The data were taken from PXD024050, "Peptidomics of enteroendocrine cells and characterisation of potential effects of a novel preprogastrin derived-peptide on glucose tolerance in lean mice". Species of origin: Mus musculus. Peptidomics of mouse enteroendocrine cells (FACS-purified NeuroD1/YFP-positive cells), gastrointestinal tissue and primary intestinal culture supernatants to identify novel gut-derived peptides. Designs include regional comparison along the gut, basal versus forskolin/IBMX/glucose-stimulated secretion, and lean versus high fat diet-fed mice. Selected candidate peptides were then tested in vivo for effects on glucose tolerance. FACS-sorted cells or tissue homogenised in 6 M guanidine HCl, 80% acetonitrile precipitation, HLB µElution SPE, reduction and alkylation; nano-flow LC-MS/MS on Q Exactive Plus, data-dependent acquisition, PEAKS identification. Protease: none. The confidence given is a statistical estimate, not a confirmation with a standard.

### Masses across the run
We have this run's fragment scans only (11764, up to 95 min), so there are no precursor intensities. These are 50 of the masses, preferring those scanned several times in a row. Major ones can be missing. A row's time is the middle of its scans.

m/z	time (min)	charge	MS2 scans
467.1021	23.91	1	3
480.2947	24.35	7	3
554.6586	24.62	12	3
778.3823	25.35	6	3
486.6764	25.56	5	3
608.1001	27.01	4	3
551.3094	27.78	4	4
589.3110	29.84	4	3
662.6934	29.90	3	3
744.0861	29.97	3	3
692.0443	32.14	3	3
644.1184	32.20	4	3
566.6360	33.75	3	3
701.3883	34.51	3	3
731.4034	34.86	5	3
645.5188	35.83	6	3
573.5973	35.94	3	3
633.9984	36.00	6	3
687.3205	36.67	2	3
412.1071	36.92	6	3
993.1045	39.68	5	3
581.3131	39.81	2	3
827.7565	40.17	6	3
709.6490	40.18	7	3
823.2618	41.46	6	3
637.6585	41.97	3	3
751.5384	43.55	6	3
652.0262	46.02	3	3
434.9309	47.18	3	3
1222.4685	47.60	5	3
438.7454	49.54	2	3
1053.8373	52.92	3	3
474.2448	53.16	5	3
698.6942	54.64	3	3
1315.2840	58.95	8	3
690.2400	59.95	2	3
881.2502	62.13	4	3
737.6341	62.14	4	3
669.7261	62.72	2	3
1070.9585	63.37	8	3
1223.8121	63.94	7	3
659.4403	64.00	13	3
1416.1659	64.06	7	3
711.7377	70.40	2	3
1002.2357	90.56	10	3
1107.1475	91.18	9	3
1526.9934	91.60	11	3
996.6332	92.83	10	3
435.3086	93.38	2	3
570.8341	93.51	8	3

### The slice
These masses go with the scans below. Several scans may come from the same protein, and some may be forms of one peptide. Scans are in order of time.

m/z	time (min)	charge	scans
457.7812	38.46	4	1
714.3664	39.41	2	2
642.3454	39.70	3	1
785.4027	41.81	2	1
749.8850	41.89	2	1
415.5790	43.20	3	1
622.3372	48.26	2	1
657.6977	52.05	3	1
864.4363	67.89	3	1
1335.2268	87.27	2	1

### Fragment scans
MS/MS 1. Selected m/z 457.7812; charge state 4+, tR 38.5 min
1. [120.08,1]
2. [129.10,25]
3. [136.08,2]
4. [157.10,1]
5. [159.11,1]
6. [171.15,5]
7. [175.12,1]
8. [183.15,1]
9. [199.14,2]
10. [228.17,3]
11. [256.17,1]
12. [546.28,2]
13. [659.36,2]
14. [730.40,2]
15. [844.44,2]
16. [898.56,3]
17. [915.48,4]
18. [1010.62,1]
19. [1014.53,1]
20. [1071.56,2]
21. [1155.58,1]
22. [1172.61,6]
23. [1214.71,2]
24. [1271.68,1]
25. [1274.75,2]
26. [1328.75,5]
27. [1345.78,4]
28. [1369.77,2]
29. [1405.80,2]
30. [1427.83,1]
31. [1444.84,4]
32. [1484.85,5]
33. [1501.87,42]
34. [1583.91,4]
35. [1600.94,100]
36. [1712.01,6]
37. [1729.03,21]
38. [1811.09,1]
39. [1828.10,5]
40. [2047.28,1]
Proposed sequence: VKVGVNGFGRIGRLVTR
Confidence in the match: 0.90
Ions assigned:
| m/z | ion |
|---|---|
| 120.08 | imm(F) |
| 129.10 | internal VG-CO |
| 157.10 | internal VG |
| 175.12 | y1 |
| 228.17 | b2 |
| 256.17 | internal VGV |
| 1010.62 | y9-NH3 |
| 1214.71 | y11-NH3 |
| 1328.75 | y12-NH3 |
| 1345.78 | y12 |
| 1427.83 | y13-NH3 |
| 1444.84 | y13 |
| 1484.85 | y14-NH3 |
| 1501.87 | y14 |
| 1583.91 | y15-NH3 |
| 1600.94 | y15 |
| 1712.01 | y16-NH3 |
| 1729.03 | y16 |
| 1828.10 | p |

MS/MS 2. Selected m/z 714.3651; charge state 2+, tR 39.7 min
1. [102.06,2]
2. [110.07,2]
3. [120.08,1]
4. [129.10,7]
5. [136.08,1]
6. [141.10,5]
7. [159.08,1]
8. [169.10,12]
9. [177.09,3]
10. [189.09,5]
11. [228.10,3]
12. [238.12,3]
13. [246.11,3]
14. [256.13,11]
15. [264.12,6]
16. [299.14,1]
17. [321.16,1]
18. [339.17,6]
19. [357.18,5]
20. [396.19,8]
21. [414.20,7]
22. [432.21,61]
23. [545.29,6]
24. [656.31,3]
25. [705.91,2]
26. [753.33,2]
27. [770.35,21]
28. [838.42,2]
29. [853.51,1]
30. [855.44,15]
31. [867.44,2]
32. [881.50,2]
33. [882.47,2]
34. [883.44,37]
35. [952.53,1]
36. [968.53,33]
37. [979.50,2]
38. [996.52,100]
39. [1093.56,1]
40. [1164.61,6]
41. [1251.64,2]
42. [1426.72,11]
Proposed sequence: DGRGAAQNIIPASTG
Confidence in the match: 0.99
Ions assigned:
| m/z | ion |
|---|---|
| 141.10 | internal PA-CO |
| 159.08 | y2-H2O |
| 169.10 | internal PA |
| 177.09 | y2 |
| 189.09 | internal ST |
| 238.12 | internal PAS-H2O |
| 246.11 | y3-H2O |
| 256.13 | internal PAS |
| 264.12 | y3 |
| 357.18 | internal PAST |
| 414.20 | y5-H2O |
| 432.21 | y5 |
| 545.29 | y6 |
| 656.31 | b7 |
| 753.33 | b8-NH3 |
| 770.35 | b8 |
| 855.44 | a9 |
| 882.47 | y9-H2O |
| 883.44 | b9 |
| 968.53 | a10 |
| 979.50 | b10-NH3 |
| 996.52 | b10 |
| 1164.61 | b12 |
| 1251.64 | b13 |

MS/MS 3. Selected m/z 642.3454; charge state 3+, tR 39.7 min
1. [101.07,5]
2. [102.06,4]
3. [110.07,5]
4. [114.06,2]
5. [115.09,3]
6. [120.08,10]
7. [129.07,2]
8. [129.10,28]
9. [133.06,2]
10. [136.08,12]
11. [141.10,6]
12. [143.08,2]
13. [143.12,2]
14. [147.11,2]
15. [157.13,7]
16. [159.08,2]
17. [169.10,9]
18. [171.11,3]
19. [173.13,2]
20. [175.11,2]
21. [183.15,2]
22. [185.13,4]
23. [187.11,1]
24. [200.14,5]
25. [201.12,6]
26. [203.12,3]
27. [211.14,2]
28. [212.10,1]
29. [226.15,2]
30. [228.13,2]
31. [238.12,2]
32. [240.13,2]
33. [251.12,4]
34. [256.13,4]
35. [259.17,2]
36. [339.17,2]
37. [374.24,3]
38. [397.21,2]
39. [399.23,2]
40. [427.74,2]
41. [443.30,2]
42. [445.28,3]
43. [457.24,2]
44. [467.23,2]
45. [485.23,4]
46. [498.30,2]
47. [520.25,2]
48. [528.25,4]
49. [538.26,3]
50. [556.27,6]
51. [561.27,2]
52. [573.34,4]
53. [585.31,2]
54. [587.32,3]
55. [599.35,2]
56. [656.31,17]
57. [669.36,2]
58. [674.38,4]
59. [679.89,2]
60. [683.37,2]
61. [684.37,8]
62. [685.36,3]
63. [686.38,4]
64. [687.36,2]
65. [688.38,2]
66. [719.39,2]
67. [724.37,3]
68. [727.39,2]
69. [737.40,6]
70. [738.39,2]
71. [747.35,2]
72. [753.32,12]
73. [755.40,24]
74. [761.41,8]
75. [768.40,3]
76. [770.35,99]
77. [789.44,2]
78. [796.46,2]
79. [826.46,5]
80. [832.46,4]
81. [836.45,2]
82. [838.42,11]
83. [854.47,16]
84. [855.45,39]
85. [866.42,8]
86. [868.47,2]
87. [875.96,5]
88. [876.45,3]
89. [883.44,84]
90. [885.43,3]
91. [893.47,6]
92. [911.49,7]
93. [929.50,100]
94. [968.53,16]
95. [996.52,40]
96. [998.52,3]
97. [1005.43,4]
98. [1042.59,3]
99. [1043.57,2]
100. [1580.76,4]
Compared with scan 2, the neutral mass is about 497.30 Da heavier. Shared peaks include that scan's b7, b8, b9 and b10. Shifted by that mass: scan 2's y2 to 674.38 (y8 here), y3 to 761.41 (y9 here), y5 to 929.50 (y11 here), y6 to 1042.59 (y12 here).
Proposed sequence: DGRGAAQNIIPASTGAAKAVG
Confidence in the match: 0.99
Ions assigned:
| m/z | ion |
|---|---|
| 101.07 | imm(Q) |
| 115.09 | internal AA-CO |
| 129.07 | internal GA |
| 141.10 | internal PA-CO |
| 143.08 | internal AA |
| 143.12 | internal AV-CO |
| 159.08 | internal AS |
| 169.10 | internal PA |
| 171.11 | internal AV |
| 175.11 | y2 |
| 183.15 | internal IP-CO |
| 200.14 | internal AK |
| 211.14 | internal IP |
| 228.13 | y3-H2O |
| 238.12 | internal PAS-H2O |
| 256.13 | internal PAS |
| 374.24 | y4 |
| 445.28 | y5 |
| 485.23 | internal PASTGA |
| 528.25 | b6 |
| 573.34 | y7 |
| 656.31 | b7 |
| 674.38 | y8 |
| 753.32 | b8-NH3 |
| 761.41 | y9 |
| 770.35 | b8 |
| 832.46 | y10 |
| 868.47 | y19-NH3++ |
| 875.96 | b19++ |
| 883.44 | b9 |
| 911.49 | y11-H2O |
| 929.50 | y11 |
| 968.53 | a10 |
| 996.52 | b10 |
| 1042.59 | y12 |

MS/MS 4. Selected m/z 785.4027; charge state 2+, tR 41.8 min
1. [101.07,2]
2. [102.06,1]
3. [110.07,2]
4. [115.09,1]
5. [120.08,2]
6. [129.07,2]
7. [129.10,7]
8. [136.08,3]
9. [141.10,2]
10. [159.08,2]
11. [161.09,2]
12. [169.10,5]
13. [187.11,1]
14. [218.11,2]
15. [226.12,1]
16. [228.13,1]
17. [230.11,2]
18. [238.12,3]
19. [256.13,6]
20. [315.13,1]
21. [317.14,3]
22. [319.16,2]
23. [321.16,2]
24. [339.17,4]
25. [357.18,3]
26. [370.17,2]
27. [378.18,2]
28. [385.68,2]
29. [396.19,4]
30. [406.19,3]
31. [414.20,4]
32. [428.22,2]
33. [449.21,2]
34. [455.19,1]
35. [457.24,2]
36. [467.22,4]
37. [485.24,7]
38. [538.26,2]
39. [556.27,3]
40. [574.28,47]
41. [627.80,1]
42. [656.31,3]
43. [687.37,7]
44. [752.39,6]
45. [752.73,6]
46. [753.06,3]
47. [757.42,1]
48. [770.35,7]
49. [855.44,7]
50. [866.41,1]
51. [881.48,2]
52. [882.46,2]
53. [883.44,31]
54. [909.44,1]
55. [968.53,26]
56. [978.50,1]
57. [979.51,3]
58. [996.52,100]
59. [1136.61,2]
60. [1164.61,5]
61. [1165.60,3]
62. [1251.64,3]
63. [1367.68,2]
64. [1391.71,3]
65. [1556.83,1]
Compared with scan 2, this peptide measures about 142.08 Da heavier. Shared peaks include that scan's b7, b8, b9, b10, b12 and b13. Shifted by that mass: scan 2's y2 to 319.16 (y4 here), y3 to 406.19 (y5 here), y5 to 574.28 (y7 here), y6 to 687.37 (y8 here).
Proposed sequence: DGRGAAQNIIPASTGAA
Confidence in the match: 0.99
Ions assigned:
| m/z | ion |
|---|---|
| 101.07 | imm(Q) |
| 129.07 | internal GA |
| 141.10 | internal PA-CO |
| 159.08 | internal AS |
| 161.09 | y2 |
| 169.10 | internal PA |
| 218.11 | y3 |
| 228.13 | internal NI |
| 230.11 | internal TGA |
| 238.12 | internal PAS-H2O |
| 256.13 | internal PAS |
| 317.14 | internal ASTG |
| 319.16 | y4 |
| 357.18 | internal PAST |
| 385.68 | b8++ |
| 406.19 | y5 |
| 414.20 | internal PASTG |
| 485.24 | internal PASTGA |
| 556.27 | y7-H2O |
| 574.28 | y7 |
| 656.31 | b7 |
| 687.37 | y8 |
| 770.35 | b8 |
| 855.44 | a9 |
| 866.41 | b9-NH3 |
| 883.44 | b9 |
| 968.53 | a10 |
| 978.50 | b10-H2O |
| 996.52 | b10 |
| 1164.61 | b12 |
| 1251.64 | b13 |
| 1391.71 | b15-H2O |

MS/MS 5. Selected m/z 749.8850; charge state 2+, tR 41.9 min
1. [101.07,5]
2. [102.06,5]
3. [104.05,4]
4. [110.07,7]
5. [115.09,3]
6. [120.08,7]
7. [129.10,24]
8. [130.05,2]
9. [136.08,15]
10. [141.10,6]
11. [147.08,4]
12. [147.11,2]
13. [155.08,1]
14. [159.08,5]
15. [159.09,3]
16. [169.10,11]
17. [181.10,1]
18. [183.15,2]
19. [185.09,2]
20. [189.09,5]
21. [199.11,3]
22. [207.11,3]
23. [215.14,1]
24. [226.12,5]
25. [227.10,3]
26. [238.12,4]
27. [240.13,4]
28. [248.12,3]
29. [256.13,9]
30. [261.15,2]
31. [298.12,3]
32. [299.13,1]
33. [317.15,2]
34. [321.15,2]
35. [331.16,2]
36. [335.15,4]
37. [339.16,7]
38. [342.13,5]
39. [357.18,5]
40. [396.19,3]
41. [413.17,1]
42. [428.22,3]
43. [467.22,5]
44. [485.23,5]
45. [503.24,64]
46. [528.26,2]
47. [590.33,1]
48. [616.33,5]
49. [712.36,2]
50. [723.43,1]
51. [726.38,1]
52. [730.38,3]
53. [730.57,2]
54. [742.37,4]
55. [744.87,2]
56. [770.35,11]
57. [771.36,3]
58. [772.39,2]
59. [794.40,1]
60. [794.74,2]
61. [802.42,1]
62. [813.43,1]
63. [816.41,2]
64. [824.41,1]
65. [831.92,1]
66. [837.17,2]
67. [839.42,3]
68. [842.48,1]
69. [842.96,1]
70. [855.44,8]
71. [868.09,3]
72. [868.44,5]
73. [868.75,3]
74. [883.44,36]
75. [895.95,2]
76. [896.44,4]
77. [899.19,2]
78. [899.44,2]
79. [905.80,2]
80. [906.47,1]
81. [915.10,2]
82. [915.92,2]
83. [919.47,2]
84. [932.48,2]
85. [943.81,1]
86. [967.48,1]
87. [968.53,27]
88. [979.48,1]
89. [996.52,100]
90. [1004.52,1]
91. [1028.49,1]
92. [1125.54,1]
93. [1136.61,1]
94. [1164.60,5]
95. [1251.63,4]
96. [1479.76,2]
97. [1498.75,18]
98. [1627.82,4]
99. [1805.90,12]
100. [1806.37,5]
Against scan 4, this peptide measures about 71.04 Da lighter. Shared peaks include scan 4's b8, b9, b10, b12 and b13. Shifted by that mass: scan 4's y3 to 147.08 (y2 here), y4 to 248.12 (y3 here), y5 to 335.15 (y4 here), y7 to 503.24 (y6 here), y8 to 616.33 (y7 here).
Proposed sequence: DGRGAAQNIIPASTGA
Confidence in the match: 0.90
Ions assigned:
| m/z | ion |
|---|---|
| 101.07 | imm(Q) |
| 141.10 | internal PA-CO |
| 147.08 | y2 |
| 159.08 | internal AS |
| 169.10 | internal PA |
| 189.09 | internal ST |
| 238.12 | internal PAS-H2O |
| 248.12 | y3 |
| 256.13 | internal PAS |
| 317.15 | y4-H2O |
| 335.15 | y4 |
| 357.18 | internal PAST |
| 485.23 | y6-H2O |
| 503.24 | y6 |
| 528.26 | b6 |
| 616.33 | y7 |
| 770.35 | b8 |
| 855.44 | a9 |
| 883.44 | b9 |
| 968.53 | a10 |
| 979.48 | b10-NH3 |
| 996.52 | b10 |
| 1136.61 | a12 |
| 1164.60 | b12 |
| 1251.63 | b13 |
| 1498.75 | p |

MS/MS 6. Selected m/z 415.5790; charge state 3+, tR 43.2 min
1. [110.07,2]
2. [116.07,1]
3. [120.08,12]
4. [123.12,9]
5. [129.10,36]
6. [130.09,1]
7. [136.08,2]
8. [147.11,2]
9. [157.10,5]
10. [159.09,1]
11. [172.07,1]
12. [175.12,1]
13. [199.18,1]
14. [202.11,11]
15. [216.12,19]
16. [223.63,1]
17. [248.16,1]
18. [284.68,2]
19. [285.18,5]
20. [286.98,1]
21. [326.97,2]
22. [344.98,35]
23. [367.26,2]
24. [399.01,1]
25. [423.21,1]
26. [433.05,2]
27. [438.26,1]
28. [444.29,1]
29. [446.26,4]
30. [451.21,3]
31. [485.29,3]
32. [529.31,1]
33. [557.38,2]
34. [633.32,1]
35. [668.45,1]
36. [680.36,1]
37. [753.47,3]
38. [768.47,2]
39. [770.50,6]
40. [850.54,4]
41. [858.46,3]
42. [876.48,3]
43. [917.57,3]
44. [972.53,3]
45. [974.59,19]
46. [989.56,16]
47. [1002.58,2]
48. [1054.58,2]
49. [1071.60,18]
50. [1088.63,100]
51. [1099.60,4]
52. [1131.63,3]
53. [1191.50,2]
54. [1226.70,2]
Proposed sequence: GVNGFGRIGRLV
Confidence in the match: 0.99
Ions assigned:
| m/z | ion |
|---|---|
| 120.08 | imm(F) |
| 129.10 | a2 |
| 157.10 | b2 |
| 172.07 | internal NG |
| 444.29 | y4 |
| 557.38 | y5 |
| 753.47 | y7-NH3 |
| 770.50 | y7 |
| 858.46 | b9 |
| 917.57 | y8 |
| 974.59 | y9 |
| 1071.60 | y10-NH3 |
| 1088.63 | y10 |

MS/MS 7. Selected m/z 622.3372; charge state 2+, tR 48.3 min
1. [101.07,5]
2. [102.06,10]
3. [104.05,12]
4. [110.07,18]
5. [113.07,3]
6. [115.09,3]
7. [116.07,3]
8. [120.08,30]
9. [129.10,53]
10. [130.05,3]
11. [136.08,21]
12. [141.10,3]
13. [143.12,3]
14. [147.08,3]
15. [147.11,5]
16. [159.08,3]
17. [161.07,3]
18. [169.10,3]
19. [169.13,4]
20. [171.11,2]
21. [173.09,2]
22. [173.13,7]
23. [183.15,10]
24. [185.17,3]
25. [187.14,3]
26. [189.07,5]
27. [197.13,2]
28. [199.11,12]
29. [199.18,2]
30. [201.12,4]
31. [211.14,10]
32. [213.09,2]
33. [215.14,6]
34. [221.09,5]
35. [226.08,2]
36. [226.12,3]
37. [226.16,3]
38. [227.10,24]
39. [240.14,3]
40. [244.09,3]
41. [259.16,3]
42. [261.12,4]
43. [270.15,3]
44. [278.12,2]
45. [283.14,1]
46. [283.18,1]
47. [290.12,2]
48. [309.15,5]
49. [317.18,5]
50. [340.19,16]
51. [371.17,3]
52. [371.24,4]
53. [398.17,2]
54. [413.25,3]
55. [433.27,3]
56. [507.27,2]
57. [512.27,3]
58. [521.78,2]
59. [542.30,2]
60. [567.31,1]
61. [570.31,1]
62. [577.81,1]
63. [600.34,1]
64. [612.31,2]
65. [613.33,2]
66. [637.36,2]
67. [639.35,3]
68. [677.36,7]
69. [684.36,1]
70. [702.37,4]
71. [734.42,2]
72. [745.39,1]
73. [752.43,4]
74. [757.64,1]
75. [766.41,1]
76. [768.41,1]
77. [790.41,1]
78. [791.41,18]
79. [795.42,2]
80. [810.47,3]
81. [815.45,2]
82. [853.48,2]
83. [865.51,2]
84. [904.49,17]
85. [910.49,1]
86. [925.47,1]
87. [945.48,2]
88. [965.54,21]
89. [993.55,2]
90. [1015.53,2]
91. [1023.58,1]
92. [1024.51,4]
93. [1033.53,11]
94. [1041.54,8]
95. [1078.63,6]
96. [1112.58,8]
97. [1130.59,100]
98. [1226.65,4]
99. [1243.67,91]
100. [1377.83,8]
Proposed sequence: IPELNGKLTGMA
Confidence in the match: 0.99
Ions assigned:
| m/z | ion |
|---|---|
| 102.06 | imm(E) |
| 104.05 | imm(M) |
| 183.15 | a2 |
| 211.14 | b2 |
| 221.09 | y2 |
| 278.12 | y3 |
| 290.12 | internal TGM |
| 340.19 | b3 |
| 413.25 | internal LNGK |
| 433.27 | b8++ |
| 567.31 | b5 |
| 577.81 | b11++ |
| 613.33 | p-H2O++ |
| 639.35 | internal PELNGK |
| 677.36 | y7 |
| 734.42 | b7-H2O |
| 752.43 | b7 |
| 791.41 | y8 |
| 865.51 | b8 |
| 904.49 | y9 |
| 1015.53 | y10-H2O |
| 1023.58 | b10 |
| 1033.53 | y10 |
| 1112.58 | y11-H2O |
| 1130.59 | y11 |
| 1243.67 | p |

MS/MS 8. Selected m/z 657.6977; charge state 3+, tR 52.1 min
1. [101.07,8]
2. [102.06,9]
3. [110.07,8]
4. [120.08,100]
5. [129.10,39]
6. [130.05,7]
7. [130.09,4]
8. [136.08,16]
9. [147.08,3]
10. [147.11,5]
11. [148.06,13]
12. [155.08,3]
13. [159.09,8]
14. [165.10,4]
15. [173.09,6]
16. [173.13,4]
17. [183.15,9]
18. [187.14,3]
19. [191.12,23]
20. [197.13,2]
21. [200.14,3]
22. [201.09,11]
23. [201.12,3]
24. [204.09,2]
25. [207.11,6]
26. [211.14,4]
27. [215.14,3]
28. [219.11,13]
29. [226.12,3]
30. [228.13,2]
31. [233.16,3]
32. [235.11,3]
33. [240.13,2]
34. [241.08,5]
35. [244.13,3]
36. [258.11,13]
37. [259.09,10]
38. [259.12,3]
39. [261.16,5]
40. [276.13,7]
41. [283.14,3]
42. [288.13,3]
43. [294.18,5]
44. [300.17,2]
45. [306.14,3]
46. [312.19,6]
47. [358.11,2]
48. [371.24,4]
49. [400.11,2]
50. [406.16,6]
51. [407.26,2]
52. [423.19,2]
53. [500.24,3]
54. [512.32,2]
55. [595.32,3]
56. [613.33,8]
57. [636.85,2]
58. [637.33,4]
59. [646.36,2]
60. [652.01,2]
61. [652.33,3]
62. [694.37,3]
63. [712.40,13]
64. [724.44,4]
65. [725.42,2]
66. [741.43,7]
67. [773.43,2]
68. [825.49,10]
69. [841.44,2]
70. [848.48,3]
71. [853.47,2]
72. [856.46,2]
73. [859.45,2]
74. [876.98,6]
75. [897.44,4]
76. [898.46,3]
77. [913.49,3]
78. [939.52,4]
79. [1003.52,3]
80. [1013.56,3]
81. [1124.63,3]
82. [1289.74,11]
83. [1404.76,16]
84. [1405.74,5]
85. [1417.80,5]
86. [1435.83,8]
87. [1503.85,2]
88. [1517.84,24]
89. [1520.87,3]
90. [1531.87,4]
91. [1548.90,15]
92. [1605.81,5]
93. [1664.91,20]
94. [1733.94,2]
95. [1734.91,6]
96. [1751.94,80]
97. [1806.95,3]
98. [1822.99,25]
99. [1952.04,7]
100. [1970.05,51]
Proposed sequence: AENGKLVINGKPITIFQE
Confidence in the match: 0.90
Ions assigned:
| m/z | ion |
|---|---|
| 102.06 | imm(E) |
| 120.08 | imm(F) |
| 130.05 | y1-H2O |
| 148.06 | y1 |
| 173.09 | a2 |
| 201.09 | b2 |
| 258.11 | y2-H2O |
| 259.09 | y2-NH3 |
| 294.18 | internal PIT-H2O |
| 300.17 | internal NGK |
| 312.19 | internal PIT |
| 406.16 | y3-NH3 |
| 423.19 | y3 |
| 500.24 | b5 |
| 595.32 | b6-H2O |
| 613.33 | b6 |
| 712.40 | b7 |
| 825.49 | b8 |
| 848.48 | b16++ |
| 939.52 | b9 |
| 1124.63 | b11 |
| 1417.80 | b14-H2O |
| 1435.83 | b14 |
| 1531.87 | b15-NH3 |
| 1548.90 | b15 |

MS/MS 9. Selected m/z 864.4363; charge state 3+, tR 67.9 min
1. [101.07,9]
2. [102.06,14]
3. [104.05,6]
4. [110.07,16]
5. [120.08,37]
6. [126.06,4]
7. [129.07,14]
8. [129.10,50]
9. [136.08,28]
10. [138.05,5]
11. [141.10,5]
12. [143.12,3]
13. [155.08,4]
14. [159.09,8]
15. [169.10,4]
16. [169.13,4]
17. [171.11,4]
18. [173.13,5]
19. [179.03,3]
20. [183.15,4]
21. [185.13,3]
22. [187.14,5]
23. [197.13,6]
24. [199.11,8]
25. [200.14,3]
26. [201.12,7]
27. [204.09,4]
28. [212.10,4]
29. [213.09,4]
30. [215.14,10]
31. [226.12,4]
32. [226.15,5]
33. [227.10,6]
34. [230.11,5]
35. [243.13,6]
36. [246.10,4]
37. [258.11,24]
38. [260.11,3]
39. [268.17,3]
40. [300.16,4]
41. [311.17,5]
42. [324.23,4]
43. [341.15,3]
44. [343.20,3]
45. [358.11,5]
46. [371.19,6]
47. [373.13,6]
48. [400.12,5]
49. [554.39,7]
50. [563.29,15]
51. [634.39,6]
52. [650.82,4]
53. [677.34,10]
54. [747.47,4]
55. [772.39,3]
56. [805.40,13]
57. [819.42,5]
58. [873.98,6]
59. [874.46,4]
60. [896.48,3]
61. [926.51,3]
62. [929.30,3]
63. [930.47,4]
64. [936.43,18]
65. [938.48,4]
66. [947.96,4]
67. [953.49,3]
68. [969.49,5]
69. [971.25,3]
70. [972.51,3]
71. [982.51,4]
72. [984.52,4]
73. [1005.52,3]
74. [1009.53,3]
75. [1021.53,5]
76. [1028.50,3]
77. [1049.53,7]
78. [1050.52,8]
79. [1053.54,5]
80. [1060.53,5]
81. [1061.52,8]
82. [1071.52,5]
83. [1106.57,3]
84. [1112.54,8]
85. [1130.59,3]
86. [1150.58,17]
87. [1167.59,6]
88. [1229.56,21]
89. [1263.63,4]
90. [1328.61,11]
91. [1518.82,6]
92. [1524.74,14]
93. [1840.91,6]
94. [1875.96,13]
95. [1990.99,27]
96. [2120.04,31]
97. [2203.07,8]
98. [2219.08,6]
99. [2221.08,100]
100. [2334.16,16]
Proposed sequence: AGELTEDEVERVITIMQNPRQY
Confidence in the match: 0.90
Ions assigned:
| m/z | ion |
|---|---|
| 101.07 | a2 |
| 102.06 | imm(E) |
| 104.05 | imm(M) |
| 129.07 | b2 |
| 136.08 | imm(Y) |
| 187.14 | internal LT-CO |
| 197.13 | internal LT-H2O |
| 212.10 | internal NP |
| 215.14 | internal LT |
| 230.11 | a3 |
| 243.13 | internal EL |
| 258.11 | b3 |
| 260.11 | internal MQ |
| 300.16 | internal GEL |
| 343.20 | a4 |
| 371.19 | b4 |
| 563.29 | y4 |
| 677.34 | y5 |
| 805.40 | y6 |
| 819.42 | b15-H2O++ |
| 873.98 | y14++ |
| 936.43 | y7 |
| 938.48 | y15++ |
| 1049.53 | y8 |
| 1060.53 | y17++ |
| 1150.58 | y9 |
| 1167.59 | y19++ |
| 1229.56 | b11 |
| 1263.63 | y10 |
| 1328.61 | b12 |
| 1518.82 | y12 |
| 1524.74 | b14-H2O |
| 1875.96 | y15 |
| 1990.99 | y16 |
| 2120.04 | y17 |
| 2203.07 | y18-H2O |
| 2221.08 | y18 |
| 2334.16 | y19 |

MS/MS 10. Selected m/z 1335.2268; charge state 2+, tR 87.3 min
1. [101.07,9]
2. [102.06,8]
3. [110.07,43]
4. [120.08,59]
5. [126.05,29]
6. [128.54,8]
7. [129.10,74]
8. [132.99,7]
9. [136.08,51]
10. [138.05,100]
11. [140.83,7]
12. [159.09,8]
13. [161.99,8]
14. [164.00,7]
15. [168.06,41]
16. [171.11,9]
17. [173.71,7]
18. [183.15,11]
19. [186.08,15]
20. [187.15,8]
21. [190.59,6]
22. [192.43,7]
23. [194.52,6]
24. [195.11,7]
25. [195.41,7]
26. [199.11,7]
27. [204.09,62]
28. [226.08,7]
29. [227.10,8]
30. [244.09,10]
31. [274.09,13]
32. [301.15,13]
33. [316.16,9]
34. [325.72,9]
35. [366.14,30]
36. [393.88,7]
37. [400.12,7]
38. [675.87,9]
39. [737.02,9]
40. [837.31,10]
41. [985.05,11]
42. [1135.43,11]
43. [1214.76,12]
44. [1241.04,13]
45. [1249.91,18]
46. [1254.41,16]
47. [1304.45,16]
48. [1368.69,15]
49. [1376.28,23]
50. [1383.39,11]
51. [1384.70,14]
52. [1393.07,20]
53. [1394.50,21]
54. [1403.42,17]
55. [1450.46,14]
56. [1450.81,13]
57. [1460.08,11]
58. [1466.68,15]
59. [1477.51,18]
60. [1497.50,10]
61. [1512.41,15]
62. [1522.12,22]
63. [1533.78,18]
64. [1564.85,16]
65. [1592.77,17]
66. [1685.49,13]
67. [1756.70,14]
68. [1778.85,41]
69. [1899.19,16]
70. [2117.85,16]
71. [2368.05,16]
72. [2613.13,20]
Proposed sequence: no reliable match

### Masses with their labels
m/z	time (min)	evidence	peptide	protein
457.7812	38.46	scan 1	VKVGVNGFGRIGRLVTR	Gapdh
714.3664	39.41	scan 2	DGRGAAQNIIPASTG	Gapdh
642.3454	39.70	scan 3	DGRGAAQNIIPASTGAAKAVG	Gapdh
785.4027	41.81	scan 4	DGRGAAQNIIPASTGAA	Gapdh
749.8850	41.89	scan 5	DGRGAAQNIIPASTGA	Gapdh
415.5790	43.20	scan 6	GVNGFGRIGRLV	Gapdh
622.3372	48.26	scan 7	IPELNGKLTGMA	Gapdh
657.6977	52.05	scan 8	AENGKLVINGKPITIFQE	Gapdh
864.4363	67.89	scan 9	AGELTEDEVERVITIMQNPRQY	Rps18
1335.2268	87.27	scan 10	unknown	-

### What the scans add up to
- Scans 1, 2, 3, 4, 5, 6, 7 and 8: 8 peptides of Glyceraldehyde-3-phosphate dehydrogenase (Gapdh, P16858). These scans cover residues 2-18, 60-77, 196-216 and 219-230 of its 333 residues.